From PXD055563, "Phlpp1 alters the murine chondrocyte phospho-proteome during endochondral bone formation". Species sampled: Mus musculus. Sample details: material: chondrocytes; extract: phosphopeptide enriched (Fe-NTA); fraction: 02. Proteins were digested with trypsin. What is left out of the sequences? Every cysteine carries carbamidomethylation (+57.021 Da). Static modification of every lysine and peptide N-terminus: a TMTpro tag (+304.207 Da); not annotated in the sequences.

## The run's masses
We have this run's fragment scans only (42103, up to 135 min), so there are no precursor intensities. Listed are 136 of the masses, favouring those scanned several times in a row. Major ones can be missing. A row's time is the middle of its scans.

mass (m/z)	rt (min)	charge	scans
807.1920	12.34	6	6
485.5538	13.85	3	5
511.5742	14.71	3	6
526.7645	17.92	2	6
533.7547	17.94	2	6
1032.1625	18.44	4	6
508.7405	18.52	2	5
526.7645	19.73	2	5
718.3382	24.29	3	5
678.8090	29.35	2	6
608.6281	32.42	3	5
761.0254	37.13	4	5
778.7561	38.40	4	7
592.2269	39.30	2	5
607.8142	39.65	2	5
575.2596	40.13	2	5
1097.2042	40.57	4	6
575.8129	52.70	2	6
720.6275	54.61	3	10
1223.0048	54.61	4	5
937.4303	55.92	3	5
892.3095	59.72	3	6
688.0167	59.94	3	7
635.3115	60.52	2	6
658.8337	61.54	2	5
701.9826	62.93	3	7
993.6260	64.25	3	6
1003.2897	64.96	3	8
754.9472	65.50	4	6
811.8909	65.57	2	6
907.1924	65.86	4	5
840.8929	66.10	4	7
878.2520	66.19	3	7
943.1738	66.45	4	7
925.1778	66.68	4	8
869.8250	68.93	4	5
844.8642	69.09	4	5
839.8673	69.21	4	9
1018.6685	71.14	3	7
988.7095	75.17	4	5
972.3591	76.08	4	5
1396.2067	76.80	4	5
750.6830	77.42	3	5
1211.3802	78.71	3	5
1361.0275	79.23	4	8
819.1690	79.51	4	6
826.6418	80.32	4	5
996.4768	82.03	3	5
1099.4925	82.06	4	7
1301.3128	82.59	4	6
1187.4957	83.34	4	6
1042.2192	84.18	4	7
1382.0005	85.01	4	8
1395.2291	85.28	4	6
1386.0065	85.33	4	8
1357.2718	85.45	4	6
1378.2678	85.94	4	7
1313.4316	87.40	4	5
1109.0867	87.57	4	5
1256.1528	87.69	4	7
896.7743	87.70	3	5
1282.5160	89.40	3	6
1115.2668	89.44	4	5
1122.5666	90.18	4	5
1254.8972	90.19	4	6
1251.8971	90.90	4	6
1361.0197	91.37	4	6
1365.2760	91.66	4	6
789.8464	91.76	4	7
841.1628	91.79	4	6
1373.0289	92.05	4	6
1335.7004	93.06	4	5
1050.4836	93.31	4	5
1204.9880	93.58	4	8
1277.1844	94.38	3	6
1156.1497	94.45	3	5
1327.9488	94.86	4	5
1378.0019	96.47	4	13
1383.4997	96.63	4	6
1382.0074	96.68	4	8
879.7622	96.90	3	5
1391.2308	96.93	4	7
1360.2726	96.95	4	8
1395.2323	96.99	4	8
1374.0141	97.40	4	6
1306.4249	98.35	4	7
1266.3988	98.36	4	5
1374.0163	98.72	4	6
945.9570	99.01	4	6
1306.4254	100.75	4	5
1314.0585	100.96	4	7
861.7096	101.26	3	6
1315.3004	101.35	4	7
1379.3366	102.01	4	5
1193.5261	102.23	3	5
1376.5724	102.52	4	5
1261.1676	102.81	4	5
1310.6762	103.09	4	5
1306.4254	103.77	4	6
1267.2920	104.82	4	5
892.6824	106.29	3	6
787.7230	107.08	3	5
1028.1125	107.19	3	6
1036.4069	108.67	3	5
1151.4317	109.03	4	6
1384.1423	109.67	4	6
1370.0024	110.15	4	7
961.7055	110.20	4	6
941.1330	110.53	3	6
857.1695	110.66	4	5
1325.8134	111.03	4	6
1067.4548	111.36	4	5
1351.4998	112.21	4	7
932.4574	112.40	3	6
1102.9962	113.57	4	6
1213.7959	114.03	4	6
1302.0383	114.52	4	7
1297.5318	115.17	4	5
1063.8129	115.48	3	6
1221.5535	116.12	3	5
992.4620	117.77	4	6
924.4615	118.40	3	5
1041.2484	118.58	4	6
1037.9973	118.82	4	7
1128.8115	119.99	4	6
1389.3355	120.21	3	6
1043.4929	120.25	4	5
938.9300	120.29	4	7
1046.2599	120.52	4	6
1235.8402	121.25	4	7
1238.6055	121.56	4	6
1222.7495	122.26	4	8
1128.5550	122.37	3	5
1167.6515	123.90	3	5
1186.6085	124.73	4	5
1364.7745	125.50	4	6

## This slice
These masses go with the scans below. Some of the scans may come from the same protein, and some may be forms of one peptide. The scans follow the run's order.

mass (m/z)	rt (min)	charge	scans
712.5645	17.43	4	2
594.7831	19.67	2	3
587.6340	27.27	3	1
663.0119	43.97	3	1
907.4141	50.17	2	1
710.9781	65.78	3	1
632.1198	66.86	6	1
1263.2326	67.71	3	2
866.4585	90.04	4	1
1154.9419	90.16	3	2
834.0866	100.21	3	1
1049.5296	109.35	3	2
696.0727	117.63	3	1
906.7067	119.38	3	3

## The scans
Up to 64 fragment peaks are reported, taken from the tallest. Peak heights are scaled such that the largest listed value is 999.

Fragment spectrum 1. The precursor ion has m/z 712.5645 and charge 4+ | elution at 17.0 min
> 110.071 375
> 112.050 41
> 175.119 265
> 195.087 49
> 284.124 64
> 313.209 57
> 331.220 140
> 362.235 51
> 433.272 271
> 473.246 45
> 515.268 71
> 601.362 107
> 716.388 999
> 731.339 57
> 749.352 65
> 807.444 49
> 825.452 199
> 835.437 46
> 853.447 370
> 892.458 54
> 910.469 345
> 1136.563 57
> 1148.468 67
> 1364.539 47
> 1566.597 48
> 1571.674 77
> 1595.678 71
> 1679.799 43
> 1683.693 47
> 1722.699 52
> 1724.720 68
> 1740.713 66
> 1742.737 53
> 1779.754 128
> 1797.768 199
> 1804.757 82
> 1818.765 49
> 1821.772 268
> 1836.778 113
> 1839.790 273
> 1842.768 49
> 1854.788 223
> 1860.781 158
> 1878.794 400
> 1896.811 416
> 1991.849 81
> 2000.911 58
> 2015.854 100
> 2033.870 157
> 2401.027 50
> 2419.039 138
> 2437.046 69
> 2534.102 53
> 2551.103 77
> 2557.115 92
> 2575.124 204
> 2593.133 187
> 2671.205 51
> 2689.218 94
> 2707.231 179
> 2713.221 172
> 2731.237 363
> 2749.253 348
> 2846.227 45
Call: GAPADHGPEGSGGERHSDTDS(+79.97)DRR
Certainty: low
Close rivals: GAPADHGPEGSGGERHS(+79.97)DTDSDRR - very low
Same sequence; the site is what is uncertain.
From: Translocation protein SEC62 (Sec62, Q8BU14)
Peaks accounted for, assuming the first:
- 110.071: immonium H
- 175.119: y1
- 195.087: internal HG
- 284.124: internal PAD
- 313.209: y2-H2O
- 331.220: y2
- 362.235: b1
- 433.272: b2
- 515.268: y4-H3PO4
- 601.362: b4
- 716.388: b5
- 731.339: y6-H3PO4
- 825.452: a6
- 835.437: b6-H2O
- 853.447: b6
- 892.458: b7-H2O
- 910.469: b7
- 1136.563: b9
- 1679.799: b15
- 1742.737: y16-H3PO4
- 1839.790: y17-H3PO4
- 1896.811: y18-H3PO4
- 2000.911: b18-H2O
- 2033.870: y19-H3PO4
- 2419.039: b22-H3PO4
- 2575.124: b23-H3PO4

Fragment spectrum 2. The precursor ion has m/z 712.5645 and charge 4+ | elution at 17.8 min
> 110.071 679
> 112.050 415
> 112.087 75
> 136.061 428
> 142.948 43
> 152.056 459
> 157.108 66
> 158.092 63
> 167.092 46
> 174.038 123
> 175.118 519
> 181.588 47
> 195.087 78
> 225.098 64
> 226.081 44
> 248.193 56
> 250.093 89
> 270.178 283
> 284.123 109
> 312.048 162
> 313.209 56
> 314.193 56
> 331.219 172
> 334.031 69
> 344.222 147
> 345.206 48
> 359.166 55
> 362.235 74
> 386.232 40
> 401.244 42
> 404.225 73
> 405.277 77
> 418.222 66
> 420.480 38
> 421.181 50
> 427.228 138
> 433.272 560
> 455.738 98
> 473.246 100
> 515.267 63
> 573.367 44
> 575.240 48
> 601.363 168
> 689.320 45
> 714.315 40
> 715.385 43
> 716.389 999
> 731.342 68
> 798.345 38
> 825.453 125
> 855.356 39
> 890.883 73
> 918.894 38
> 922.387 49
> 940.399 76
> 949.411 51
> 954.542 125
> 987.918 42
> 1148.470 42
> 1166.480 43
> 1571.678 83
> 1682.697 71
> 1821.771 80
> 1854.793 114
Call: GAPADHGPEGSGGERHSDTDS(+79.97)DRR
Certainty: medium
Close rivals: GAPADHGPEGSGGERHSDT(+79.97)DSDRR - very low
Same sequence; the site is what is uncertain.
From: Translocation protein SEC62 (Sec62, Q8BU14)
Peaks accounted for, assuming the first:
- 110.071: immonium H
- 112.087: immonium R-NH3
- 157.108: y1-H2O
- 158.092: y1-NH3
- 167.092: internal HG-CO
- 175.118: y1
- 195.087: internal HG
- 225.098: internal HS
- 284.123: internal PAD
- 313.209: y2-H2O
- 314.193: y2-NH3
- 331.219: y2
- 362.235: b1
- 405.277: a2
- 418.222: b6-H2O++
- 421.181: internal PADH
- 427.228: b6++
- 433.272: b2
- 455.738: b7++
- 515.267: y4-H3PO4
- 573.367: a4
- 601.363: b4
- 716.389: b5
- 731.342: y6-H3PO4

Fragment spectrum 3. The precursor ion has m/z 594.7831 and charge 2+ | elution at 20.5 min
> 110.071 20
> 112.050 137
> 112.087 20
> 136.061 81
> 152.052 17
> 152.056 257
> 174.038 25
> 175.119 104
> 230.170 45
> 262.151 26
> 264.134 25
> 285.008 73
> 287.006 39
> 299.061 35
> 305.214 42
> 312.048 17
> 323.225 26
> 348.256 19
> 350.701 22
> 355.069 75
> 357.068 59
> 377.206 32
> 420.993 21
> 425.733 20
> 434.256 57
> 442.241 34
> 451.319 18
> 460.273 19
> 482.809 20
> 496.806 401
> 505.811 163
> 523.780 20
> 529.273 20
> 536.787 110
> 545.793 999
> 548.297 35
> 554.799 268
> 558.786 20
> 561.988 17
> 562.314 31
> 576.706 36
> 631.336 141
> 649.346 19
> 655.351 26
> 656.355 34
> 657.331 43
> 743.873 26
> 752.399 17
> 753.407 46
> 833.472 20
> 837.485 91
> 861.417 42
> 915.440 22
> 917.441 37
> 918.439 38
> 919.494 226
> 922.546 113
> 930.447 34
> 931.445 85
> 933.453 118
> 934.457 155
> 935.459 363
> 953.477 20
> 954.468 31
Call: EQSPT(+79.97)SR
Certainty: low
Close rivals: EQS(+79.97)PTSR - very low
Same sequence; the site is what is uncertain.
From: Ninein (Nin, Q61043), if the peptide is right
Peaks accounted for, assuming the first:
- 112.087: immonium R-NH3
- 175.119: y1
- 262.151: y2
- 305.214: intact tag
- 434.256: b1
- 442.241: y4-H3PO4
- 529.273: y5-H3PO4
- 545.793: parent-H3PO4++
- 562.314: b2
- 631.336: b3-H2O
- 649.346: b3
- 657.331: y6-H3PO4

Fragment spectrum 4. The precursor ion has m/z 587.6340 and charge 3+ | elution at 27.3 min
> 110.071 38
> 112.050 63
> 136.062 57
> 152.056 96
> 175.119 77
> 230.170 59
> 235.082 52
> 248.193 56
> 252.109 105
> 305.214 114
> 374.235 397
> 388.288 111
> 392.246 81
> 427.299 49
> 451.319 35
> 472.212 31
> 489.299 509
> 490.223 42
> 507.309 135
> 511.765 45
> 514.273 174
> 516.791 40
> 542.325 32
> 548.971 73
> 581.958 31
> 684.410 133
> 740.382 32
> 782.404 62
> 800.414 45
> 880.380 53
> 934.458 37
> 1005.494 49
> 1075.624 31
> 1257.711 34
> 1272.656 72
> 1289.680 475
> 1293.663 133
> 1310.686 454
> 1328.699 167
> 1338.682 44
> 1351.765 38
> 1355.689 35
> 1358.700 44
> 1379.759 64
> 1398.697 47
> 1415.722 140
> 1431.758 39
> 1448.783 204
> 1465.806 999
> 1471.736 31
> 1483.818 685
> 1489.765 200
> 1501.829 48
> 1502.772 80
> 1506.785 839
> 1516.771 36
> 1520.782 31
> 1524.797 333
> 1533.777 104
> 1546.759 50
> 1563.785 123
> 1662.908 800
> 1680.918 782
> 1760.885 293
Call: S(+79.97)PAVASGHRPGAGGR
Certainty: fairly high
From: Intracellular hyaluronan-binding protein 4 (Habp4, Q9JKS5)
Peaks accounted for:
- 110.071: immonium H
- 175.119: y1
- 305.214: intact tag
- 472.212: b1
- 511.765: y11++
- 514.273: y6
- 542.325: b3-H3PO4
- 581.958: parent-NH3+++
- 934.458: y10-NH3
- 1005.494: y11-NH3
- 1272.656: y14-NH3
- 1289.680: y14
- 1760.885: parent

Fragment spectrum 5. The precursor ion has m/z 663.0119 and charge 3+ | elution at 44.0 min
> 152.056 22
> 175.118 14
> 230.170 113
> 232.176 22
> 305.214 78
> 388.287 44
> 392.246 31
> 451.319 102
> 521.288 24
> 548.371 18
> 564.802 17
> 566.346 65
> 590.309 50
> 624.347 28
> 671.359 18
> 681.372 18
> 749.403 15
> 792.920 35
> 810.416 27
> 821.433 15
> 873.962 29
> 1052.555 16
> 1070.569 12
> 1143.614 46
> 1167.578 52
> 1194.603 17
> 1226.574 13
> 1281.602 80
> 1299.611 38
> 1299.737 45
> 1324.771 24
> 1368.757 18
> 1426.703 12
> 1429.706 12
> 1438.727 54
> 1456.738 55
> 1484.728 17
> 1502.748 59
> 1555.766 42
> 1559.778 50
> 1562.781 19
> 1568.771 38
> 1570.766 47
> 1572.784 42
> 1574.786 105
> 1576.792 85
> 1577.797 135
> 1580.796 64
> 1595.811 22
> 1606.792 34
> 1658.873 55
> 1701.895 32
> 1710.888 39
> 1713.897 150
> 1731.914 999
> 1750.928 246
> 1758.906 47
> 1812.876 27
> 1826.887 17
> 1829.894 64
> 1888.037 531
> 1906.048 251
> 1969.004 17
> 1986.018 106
Call: SES(+79.97)GKEDDK
Certainty: fairly high
From: Translocation protein SEC62 (Sec62, Q8BU14)
Peaks accounted for:
- 305.214: intact tag
- 392.246: b1
- 451.319: y1
- 521.288: b2
- 566.346: y2
- 590.309: b3-H3PO4
- 681.372: y3
- 749.403: y8-H3PO4++
- 810.416: y4
- 1299.737: y6
- 1368.757: y7-H3PO4
- 1438.727: b8-H3PO4

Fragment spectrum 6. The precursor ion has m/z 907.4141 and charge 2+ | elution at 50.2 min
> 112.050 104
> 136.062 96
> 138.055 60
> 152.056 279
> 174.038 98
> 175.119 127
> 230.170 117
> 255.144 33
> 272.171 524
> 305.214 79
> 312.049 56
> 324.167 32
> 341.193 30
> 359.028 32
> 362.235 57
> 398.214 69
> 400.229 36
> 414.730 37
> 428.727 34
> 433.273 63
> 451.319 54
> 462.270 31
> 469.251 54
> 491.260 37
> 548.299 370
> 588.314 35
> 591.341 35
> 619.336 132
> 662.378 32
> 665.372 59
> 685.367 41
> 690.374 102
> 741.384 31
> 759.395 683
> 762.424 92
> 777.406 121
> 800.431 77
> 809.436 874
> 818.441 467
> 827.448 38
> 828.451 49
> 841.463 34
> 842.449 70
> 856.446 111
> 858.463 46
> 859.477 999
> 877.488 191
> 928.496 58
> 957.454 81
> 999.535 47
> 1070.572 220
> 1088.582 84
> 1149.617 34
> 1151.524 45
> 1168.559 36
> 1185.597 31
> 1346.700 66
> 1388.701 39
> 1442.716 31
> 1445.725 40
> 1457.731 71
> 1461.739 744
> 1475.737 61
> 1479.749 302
Call: GADAAS(+79.97)PPPVAGS(+79.97)PR
Certainty: high
From: DDB1- and CUL4-associated factor 10 (Dcaf10, A2AKB9)
Peaks accounted for:
- 175.119: y1
- 255.144: y2-NH3
- 272.171: y2
- 305.214: intact tag
- 341.193: y3-H3PO4
- 362.235: b1
- 398.214: y4-H3PO4
- 433.273: b2
- 462.270: internal PPPVA
- 469.251: y5-H3PO4
- 548.299: b3
- 591.341: a4
- 619.336: b4
- 662.378: a5
- 665.372: y7-H3PO4
- 690.374: b5
- 759.395: b6-H3PO4
- 762.424: y8-H3PO4
- 856.446: b7-H3PO4
- 859.477: y9-H3PO4
- 957.454: y9
- 1149.617: b10-H3PO4
- 1168.559: y12-H3PO4

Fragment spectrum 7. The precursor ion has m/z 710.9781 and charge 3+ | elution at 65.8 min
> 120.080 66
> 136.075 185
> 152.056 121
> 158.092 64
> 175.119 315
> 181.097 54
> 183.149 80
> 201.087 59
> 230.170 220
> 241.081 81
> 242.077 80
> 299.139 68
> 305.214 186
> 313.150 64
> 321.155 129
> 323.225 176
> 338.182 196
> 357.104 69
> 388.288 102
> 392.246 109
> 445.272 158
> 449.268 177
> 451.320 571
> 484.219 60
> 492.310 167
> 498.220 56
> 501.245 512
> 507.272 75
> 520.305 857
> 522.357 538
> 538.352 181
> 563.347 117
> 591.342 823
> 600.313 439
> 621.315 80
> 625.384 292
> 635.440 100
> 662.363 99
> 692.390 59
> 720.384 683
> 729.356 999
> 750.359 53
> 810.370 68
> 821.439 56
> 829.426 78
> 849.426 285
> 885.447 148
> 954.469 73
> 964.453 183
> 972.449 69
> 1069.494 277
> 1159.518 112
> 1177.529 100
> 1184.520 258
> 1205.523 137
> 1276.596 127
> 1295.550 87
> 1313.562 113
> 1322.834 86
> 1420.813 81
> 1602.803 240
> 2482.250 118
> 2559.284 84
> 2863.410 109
Call: SGAAEEDDS(+79.97)GVEVYYR
Certainty: high
From: Protein RRP5 homolog (Pdcd11, Q6NS46)
Peaks accounted for:
- 136.075: immonium Y
- 158.092: y1-NH3
- 175.119: y1
- 201.087: internal AE
- 305.214: intact tag
- 321.155: y2-NH3
- 338.182: y2
- 392.246: b1
- 449.268: b2
- 484.219: y3-NH3
- 492.310: a3
- 501.245: y3
- 520.305: b3
- 563.347: a4
- 591.342: b4
- 600.313: y4
- 692.390: a5
- 720.384: b5
- 729.356: y5
- 849.426: b6
- 885.447: y7
- 954.469: y8-H3PO4
- 964.453: b7
- 1069.494: y9-H3PO4
- 1184.520: y10-H3PO4
- 1205.523: b10-H3PO4
- 1313.562: y11-H3PO4

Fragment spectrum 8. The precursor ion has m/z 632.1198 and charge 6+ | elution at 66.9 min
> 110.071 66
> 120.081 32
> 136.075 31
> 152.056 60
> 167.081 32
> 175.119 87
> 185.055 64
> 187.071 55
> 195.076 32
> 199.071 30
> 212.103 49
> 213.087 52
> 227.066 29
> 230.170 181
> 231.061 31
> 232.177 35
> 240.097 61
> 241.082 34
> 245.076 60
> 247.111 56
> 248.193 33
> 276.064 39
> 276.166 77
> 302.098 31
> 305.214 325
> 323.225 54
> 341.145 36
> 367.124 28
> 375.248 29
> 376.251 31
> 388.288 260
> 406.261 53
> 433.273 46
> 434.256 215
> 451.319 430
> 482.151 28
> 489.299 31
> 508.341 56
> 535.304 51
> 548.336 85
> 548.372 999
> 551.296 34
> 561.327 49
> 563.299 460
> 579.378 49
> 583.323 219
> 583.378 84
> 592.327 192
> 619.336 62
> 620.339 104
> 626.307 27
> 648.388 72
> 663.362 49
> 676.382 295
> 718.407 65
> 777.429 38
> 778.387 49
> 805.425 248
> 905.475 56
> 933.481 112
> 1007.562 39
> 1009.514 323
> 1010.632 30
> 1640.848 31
Call: EELEQQT(+79.97)DGDCDEEDDDKDGEVPK
Certainty: fairly high
From: Translocation protein SEC62 (Sec62, Q8BU14)
Peaks accounted for:
- 187.071: internal GE
- 227.066: internal DE-H2O
- 231.061: internal DD
- 245.076: internal DE
- 276.064: internal DC
- 302.098: internal DGE
- 305.214: intact tag
- 406.261: a1
- 434.256: b1
- 451.319: y1
- 535.304: a2
- 548.336: internal DK
- 548.372: y2
- 563.299: b2
- 648.388: a3
- 663.362: internal DDK
- 676.382: b3
- 777.429: a4
- 778.387: internal DDDK
- 805.425: b4
- 933.481: b5

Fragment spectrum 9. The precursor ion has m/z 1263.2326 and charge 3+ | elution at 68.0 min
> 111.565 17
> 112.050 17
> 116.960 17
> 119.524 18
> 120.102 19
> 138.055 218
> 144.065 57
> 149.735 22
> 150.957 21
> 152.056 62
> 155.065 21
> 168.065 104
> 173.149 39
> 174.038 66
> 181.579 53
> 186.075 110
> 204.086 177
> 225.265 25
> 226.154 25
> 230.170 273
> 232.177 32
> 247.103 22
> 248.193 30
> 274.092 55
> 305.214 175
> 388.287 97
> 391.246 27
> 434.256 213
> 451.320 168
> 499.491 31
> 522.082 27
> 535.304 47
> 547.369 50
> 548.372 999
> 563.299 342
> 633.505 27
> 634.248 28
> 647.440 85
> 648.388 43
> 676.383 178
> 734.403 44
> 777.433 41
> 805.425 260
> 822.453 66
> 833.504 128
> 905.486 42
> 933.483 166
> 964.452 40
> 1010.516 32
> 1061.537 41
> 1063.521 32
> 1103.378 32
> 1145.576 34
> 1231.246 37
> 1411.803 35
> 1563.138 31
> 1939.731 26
Same neutral mass as scan 8, in a different charge state. The peaks in common include that scan's b1, b2, b3, b4, b5, y1 and y2.
Call: EELEQQT(+79.97)DGDCDEEDDDKDGEVPK
Certainty: fairly high
From: Translocation protein SEC62 (Sec62, Q8BU14)
Peaks accounted for:
- 305.214: intact tag
- 434.256: b1
- 451.320: y1
- 535.304: a2
- 548.372: y2
- 563.299: b2
- 647.440: y3
- 648.388: a3
- 676.383: b3
- 734.403: internal KDGE
- 777.433: a4
- 805.425: b4
- 833.504: y5
- 905.486: a5
- 933.483: b5
- 1061.537: b6

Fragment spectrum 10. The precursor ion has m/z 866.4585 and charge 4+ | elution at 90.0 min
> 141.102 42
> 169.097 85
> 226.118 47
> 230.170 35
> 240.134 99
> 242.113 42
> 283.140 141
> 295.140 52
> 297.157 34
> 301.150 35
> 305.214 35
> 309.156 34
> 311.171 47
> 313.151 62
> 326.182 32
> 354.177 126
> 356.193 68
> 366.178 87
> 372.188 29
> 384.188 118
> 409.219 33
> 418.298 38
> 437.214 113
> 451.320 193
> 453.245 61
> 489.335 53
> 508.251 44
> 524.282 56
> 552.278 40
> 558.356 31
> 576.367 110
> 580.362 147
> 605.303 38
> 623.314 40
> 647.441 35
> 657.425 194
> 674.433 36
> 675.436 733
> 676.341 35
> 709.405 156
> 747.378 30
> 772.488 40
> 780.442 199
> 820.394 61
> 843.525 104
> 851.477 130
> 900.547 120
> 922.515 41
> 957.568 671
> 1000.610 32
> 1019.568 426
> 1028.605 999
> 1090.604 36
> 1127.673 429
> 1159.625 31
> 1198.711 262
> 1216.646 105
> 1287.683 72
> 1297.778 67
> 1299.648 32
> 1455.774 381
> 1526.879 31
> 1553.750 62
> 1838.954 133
Call: LASVPAGGAVAVSAAPGSAAPAAGS(+79.97)APAAAEEK
Certainty: high
From: Large ribosomal subunit protein P2 (Rplp2, P99027)
Peaks accounted for:
- 141.102: internal PA-CO
- 169.097: internal PA
- 226.118: internal PAG
- 240.134: internal AAP
- 242.113: internal PGS
- 283.140: internal PAGG
- 297.157: internal AAPG
- 305.214: intact tag
- 311.171: internal AAPA
- 313.151: internal APGS
- 354.177: internal PAGGA
- 384.188: internal PGSAA
- 418.298: b1
- 451.320: y1
- 453.245: y6-NH3++
- 489.335: b2
- 558.356: b3-H2O
- 576.367: b3
- 580.362: y2
- 647.441: a4
- 657.425: b4-H2O
- 675.436: b4
- 709.405: y3
- 772.488: b5
- 780.442: y4
- 843.525: b6
- 851.477: y5
- 900.547: b7
- 922.515: y6
- 957.568: b8
- 1000.610: a9
- 1019.568: y7
- 1028.605: b9
- 1090.604: y8
- 1127.673: b10
- 1159.625: y9-H3PO4
- 1198.711: b11
- 1216.646: y10-H3PO4
- 1287.683: y11-H3PO4
- 1297.778: b12
- 1455.774: y13-H3PO4
- 1526.879: b15
- 1553.750: y13
- 1838.954: y18-H3PO4

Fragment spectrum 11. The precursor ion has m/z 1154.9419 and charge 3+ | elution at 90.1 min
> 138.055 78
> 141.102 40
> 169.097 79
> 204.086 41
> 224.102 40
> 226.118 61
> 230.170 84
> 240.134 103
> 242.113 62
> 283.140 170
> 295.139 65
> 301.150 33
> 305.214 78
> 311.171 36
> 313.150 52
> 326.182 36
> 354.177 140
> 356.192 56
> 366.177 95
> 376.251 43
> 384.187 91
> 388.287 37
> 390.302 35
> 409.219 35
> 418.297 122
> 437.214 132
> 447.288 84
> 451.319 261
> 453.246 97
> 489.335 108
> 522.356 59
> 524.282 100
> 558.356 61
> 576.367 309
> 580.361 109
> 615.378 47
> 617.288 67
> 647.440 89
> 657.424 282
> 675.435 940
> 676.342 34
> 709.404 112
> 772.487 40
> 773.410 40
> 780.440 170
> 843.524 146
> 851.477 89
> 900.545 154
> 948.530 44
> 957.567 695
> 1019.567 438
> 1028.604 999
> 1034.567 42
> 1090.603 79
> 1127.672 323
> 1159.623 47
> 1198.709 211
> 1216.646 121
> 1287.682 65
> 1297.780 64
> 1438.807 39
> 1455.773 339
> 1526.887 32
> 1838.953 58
The same neutral mass as scan 10, at another charge and at about the same time. The peaks in common include that scan's b15, y1, y2, y3, y4, y5, y7 and y8.
Call: LASVPAGGAVAVSAAPGSAAPAAGS(+79.97)APAAAEEK
Certainty: high
From: Large ribosomal subunit protein P2 (Rplp2, P99027)
Peaks accounted for:
- 141.102: internal PA-CO
- 169.097: internal PA
- 224.102: internal PGS-H2O
- 226.118: internal PAG
- 240.134: internal AAP
- 242.113: internal PGS
- 283.140: internal PAGG
- 305.214: intact tag
- 311.171: internal AAPA
- 313.150: internal APGS
- 354.177: internal PAGGA
- 384.187: internal PGSAA
- 390.302: a1
- 418.297: b1
- 451.319: y1
- 453.246: y6-NH3++
- 489.335: b2
- 558.356: b3-H2O
- 576.367: b3
- 580.361: y2
- 647.440: a4
- 657.424: b4-H2O
- 675.435: b4
- 709.404: y3
- 772.487: b5
- 780.440: y4
- 843.524: b6
- 851.477: y5
- 900.545: b7
- 957.567: b8
- 1019.567: y7
- 1028.604: b9
- 1090.603: y8
- 1127.672: b10
- 1159.623: y9-H3PO4
- 1198.709: b11
- 1216.646: y10-H3PO4
- 1287.682: y11-H3PO4
- 1297.780: b12
- 1455.773: y13-H3PO4
- 1526.887: b15
- 1838.953: y18-H3PO4

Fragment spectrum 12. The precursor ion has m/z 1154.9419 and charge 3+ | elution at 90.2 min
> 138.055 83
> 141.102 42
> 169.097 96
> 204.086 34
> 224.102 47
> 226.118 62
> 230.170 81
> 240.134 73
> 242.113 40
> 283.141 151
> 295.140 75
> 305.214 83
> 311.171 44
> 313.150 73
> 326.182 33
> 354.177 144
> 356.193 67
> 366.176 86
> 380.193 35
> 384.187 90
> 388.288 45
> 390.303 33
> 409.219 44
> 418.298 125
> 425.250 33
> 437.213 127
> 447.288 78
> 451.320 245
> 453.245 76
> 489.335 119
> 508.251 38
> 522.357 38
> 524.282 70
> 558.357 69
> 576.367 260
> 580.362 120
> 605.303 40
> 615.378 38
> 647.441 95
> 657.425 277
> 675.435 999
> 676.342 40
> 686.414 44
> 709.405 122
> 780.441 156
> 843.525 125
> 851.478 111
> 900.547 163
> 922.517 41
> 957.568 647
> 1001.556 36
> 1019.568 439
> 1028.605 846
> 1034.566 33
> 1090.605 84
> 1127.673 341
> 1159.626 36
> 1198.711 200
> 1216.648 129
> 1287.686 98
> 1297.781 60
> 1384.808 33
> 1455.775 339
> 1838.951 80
The same precursor as scan 11 and at about the same time. Shared peaks include that scan's b12, y1, y2, y3, y4, y5, y7 and y8.
Call: LASVPAGGAVAVSAAPGSAAPAAGS(+79.97)APAAAEEK
Certainty: high
From: Large ribosomal subunit protein P2 (Rplp2, P99027)
Peaks accounted for:
- 141.102: internal PA-CO
- 169.097: internal PA
- 224.102: internal PGS-H2O
- 226.118: internal PAG
- 240.134: internal AAP
- 242.113: internal PGS
- 283.141: internal PAGG
- 305.214: intact tag
- 311.171: internal AAPA
- 313.150: internal APGS
- 354.177: internal PAGGA
- 384.187: internal PGSAA
- 390.303: a1
- 418.298: b1
- 451.320: y1
- 453.245: y6-NH3++
- 489.335: b2
- 558.357: b3-H2O
- 576.367: b3
- 580.362: y2
- 647.441: a4
- 657.425: b4-H2O
- 675.435: b4
- 709.405: y3
- 780.441: y4
- 843.525: b6
- 851.478: y5
- 900.547: b7
- 922.517: y6
- 957.568: b8
- 1001.556: y7-H2O
- 1019.568: y7
- 1028.605: b9
- 1090.605: y8
- 1127.673: b10
- 1159.626: y9-H3PO4
- 1198.711: b11
- 1216.648: y10-H3PO4
- 1287.686: y11-H3PO4
- 1297.781: b12
- 1384.808: b13
- 1455.775: y13-H3PO4
- 1838.951: y18-H3PO4

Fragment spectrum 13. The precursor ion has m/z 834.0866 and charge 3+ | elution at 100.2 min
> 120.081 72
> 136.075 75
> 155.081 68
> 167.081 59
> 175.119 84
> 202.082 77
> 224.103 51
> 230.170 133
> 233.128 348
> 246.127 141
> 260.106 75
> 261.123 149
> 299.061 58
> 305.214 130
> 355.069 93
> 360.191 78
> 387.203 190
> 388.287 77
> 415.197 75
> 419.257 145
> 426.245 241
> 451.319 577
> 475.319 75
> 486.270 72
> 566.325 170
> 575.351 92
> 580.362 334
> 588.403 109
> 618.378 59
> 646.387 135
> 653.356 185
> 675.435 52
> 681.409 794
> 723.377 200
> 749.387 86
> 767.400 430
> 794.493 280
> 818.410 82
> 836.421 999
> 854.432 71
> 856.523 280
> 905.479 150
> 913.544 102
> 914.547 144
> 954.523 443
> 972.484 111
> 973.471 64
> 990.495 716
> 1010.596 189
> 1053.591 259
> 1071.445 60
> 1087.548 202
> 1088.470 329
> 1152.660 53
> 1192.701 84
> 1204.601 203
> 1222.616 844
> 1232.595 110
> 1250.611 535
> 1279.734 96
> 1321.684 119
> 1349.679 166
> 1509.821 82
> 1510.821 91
Call: NFSNS(+79.97)PGPYVVCITEK
Certainty: high
From: Zinc finger and BTB domain-containing protein 38 (Zbtb38, Q3LR78)
Peaks accounted for:
- 120.081: immonium F
- 136.075: immonium Y
- 155.081: internal PG
- 202.082: internal SN
- 233.128: internal PY-CO
- 260.106: internal VC
- 261.123: internal PY
- 305.214: intact tag
- 360.191: internal PYV
- 415.197: internal PGPY
- 419.257: b1
- 451.319: y1
- 566.325: b2
- 580.362: y2
- 653.356: b3
- 681.409: y3
- 749.387: b4-H2O
- 767.400: b4
- 794.493: y4
- 836.421: b5-H3PO4
- 954.523: y5
- 990.495: b7-H3PO4
- 1053.591: y6
- 1071.445: b7-NH3
- 1087.548: b8-H3PO4
- 1088.470: b7
- 1152.660: y7
- 1250.611: b9-H3PO4
- 1349.679: b10-H3PO4

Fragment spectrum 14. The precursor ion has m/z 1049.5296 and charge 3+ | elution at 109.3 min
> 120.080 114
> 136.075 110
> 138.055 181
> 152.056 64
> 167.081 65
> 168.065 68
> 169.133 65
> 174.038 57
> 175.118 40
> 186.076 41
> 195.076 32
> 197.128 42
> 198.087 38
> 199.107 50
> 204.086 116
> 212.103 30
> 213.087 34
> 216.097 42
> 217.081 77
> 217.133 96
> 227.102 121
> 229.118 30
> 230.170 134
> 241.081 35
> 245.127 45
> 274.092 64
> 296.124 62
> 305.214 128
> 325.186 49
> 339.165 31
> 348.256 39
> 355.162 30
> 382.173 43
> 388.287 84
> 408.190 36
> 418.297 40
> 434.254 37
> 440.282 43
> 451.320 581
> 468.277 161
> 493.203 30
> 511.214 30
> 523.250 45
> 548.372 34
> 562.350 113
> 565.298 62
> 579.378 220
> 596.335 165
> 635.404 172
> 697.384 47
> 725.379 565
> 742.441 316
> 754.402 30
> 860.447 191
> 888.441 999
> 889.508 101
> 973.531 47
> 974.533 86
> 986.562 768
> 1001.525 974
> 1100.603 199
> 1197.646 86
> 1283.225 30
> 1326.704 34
Call: YQEYIPVQSGAS(+79.97)PELNPFYQK
Certainty: medium
Close rivals: YQEYIPVQS(+79.97)GASPELNPFYQK - very low
Same sequence; the site is what is uncertain.
From: ATP-dependent RNA helicase DHX29 (Dhx29, Q6PGC1)
Peaks accounted for, assuming the first:
- 120.080: immonium F
- 136.075: immonium Y
- 169.133: internal PV-CO
- 197.128: internal PV
- 198.087: internal QS-H2O
- 199.107: internal PE-CO
- 212.103: internal NP
- 216.097: internal QS
- 217.133: internal PF-CO
- 227.102: internal PE
- 245.127: internal PF
- 305.214: intact tag
- 325.186: internal PVQ
- 408.190: internal PFY
- 440.282: a1
- 451.320: y1
- 468.277: b1
- 562.350: y2-NH3
- 579.378: y2
- 596.335: b2
- 697.384: a3
- 725.379: b3
- 742.441: y3
- 860.447: a4
- 888.441: b4
- 889.508: y4
- 973.531: a5
- 986.562: y5
- 1001.525: b5
- 1100.603: y6
- 1197.646: b7

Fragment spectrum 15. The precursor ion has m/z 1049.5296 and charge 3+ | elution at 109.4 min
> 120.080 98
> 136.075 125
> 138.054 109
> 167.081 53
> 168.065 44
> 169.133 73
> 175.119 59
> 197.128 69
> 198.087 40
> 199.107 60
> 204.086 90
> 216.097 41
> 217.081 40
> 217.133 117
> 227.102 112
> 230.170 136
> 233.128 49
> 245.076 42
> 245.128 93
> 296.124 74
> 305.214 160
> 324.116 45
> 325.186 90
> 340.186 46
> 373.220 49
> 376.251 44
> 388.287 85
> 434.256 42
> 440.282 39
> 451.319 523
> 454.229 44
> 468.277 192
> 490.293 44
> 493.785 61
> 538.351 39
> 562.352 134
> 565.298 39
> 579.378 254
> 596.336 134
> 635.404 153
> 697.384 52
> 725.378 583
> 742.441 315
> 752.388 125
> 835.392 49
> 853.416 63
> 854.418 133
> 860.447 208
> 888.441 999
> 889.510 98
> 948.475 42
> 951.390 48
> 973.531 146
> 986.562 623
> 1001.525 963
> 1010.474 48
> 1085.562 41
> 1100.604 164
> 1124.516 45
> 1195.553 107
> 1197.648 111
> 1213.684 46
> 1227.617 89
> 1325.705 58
Call: YQEYIPVQSGAS(+79.97)PELNPFYQK
Certainty: medium
Close rivals: YQEYIPVQS(+79.97)GASPELNPFYQK - very low
Same sequence; the site is what is uncertain.
From: ATP-dependent RNA helicase DHX29 (Dhx29, Q6PGC1)
Peaks accounted for, assuming the first:
- 120.080: immonium F
- 136.075: immonium Y
- 169.133: internal PV-CO
- 197.128: internal PV
- 198.087: internal QS-H2O
- 199.107: internal PE-CO
- 216.097: internal QS
- 217.133: internal PF-CO
- 227.102: internal PE
- 245.128: internal PF
- 305.214: intact tag
- 325.186: internal PVQ
- 340.186: internal PEL
- 440.282: a1
- 451.319: y1
- 454.229: internal PELN
- 468.277: b1
- 493.785: y5++
- 562.352: y2-NH3
- 579.378: y2
- 596.336: b2
- 697.384: a3
- 725.378: b3
- 742.441: y3
- 860.447: a4
- 888.441: b4
- 889.510: y4
- 973.531: a5
- 986.562: y5
- 1001.525: b5
- 1100.604: y6
- 1197.648: b7
- 1213.684: y7
- 1325.705: b8

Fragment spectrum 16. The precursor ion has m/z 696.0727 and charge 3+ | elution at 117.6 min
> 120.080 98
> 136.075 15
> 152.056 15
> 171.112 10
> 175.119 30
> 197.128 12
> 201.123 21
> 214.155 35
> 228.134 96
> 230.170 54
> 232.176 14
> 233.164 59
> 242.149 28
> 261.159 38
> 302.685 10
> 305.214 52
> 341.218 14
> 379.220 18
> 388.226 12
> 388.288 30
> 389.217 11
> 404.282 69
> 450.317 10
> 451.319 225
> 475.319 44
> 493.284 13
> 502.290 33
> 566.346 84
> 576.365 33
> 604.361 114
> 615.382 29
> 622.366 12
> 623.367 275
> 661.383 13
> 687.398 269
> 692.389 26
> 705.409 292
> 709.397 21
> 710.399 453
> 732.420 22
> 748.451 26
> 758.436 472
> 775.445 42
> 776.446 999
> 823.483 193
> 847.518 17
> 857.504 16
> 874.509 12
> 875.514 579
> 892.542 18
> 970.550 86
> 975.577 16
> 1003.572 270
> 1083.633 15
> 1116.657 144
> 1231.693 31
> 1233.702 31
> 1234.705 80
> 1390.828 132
Call: VAETAVQLFISGDK
Certainty: high
From: Eukaryotic peptide chain release factor subunit 1 (Etf1, Q8BWY3)
Peaks accounted for:
- 120.080: immonium F
- 171.112: internal AV
- 201.123: internal IS
- 214.155: internal QL-CO
- 228.134: internal VQ
- 233.164: internal LF-CO
- 242.149: internal QL
- 261.159: internal LF
- 305.214: intact tag
- 341.218: internal VQL
- 389.217: internal QLF
- 404.282: b1
- 451.319: y1
- 475.319: b2
- 566.346: y2
- 576.365: a3
- 604.361: b3
- 623.367: y3
- 687.398: b4-H2O
- 692.389: y4-H2O
- 705.409: b4
- 710.399: y4
- 748.451: a5
- 758.436: b5-H2O
- 776.446: b5
- 823.483: y5
- 847.518: a6
- 857.504: b6-H2O
- 875.514: b6
- 970.550: y6
- 975.577: a7
- 1003.572: b7
- 1083.633: y7
- 1116.657: b8

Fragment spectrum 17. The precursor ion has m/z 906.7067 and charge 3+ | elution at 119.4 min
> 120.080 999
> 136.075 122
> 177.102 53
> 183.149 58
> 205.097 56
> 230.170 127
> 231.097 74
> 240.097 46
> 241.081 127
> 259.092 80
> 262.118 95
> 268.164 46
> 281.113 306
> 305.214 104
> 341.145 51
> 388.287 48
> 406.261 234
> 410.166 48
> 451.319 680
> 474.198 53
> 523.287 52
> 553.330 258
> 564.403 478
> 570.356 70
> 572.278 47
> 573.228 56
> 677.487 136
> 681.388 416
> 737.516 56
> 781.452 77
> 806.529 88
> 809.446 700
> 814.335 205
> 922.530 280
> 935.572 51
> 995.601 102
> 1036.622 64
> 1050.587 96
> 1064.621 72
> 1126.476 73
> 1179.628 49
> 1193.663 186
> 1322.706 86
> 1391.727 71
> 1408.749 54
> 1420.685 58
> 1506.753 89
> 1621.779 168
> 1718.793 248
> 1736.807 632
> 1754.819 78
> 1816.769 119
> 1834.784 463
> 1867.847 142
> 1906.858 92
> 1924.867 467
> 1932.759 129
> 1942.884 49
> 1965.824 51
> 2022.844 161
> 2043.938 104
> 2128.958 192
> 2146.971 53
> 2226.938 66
Call: KEES(+79.97)EES(+79.97)DDDMGFGLFD
Certainty: high
From: Large ribosomal subunit protein P2 (Rplp2, P99027)
Peaks accounted for:
- 120.080: immonium F
- 262.118: internal GFG
- 281.113: y2
- 305.214: intact tag
- 737.516: b1
- 995.601: b3
- 1064.621: b4-H3PO4
- 1193.663: b5-H3PO4
- 1322.706: b6-H3PO4
- 1420.685: b6
- 1834.784: b10-H3PO4
- 1932.759: b10
- 1965.824: b11-H3PO4
- 2022.844: b12-H3PO4
- 2226.938: b14-H3PO4

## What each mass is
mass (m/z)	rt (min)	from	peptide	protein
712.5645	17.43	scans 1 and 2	GAPADHGPEGSGGERHSDTDS(+79.97)DRR (site uncertain)	Sec62
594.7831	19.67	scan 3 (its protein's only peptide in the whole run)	EQSPT(+79.97)SR (only a guess)	Nin, if the peptide is right (rests on one peptide)
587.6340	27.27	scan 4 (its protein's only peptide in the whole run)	S(+79.97)PAVASGHRPGAGGR	Habp4 (rests on one peptide)
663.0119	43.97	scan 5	SES(+79.97)GKEDDK	Sec62
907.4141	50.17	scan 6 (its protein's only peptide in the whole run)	GADAAS(+79.97)PPPVAGS(+79.97)PR	Dcaf10 (rests on one peptide)
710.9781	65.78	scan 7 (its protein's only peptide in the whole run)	SGAAEEDDS(+79.97)GVEVYYR	Pdcd11 (rests on one peptide)
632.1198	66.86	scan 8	EELEQQT(+79.97)DGDCDEEDDDKDGEVPK	Sec62
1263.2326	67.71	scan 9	EELEQQT(+79.97)DGDCDEEDDDKDGEVPK	Sec62
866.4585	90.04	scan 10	LASVPAGGAVAVSAAPGSAAPAAGS(+79.97)APAAAEEK	Rplp2
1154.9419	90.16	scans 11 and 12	LASVPAGGAVAVSAAPGSAAPAAGS(+79.97)APAAAEEK	Rplp2
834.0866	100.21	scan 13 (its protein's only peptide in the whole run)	NFSNS(+79.97)PGPYVVCITEK	Zbtb38 (rests on one peptide)
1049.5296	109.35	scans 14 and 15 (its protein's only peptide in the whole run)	YQEYIPVQSGAS(+79.97)PELNPFYQK (site uncertain)	Dhx29 (rests on one peptide)
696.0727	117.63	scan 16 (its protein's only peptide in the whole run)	VAETAVQLFISGDK	Etf1 (rests on one peptide)
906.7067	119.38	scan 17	KEES(+79.97)EES(+79.97)DDDMGFGLFD	Rplp2

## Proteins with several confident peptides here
- Scans 1, 2, 5, 8 and 9: 3 peptides of Translocation protein SEC62 (Sec62, Q8BU14). These scans cover residues 115-123, 325-348 and 369-392 of its 398 residues.
- Scans 10, 11, 12 and 17: 2 peptides of Large ribosomal subunit protein P2 (Rplp2, P99027). These scans cover residues 62-94 and 99-115 of its 115 residues.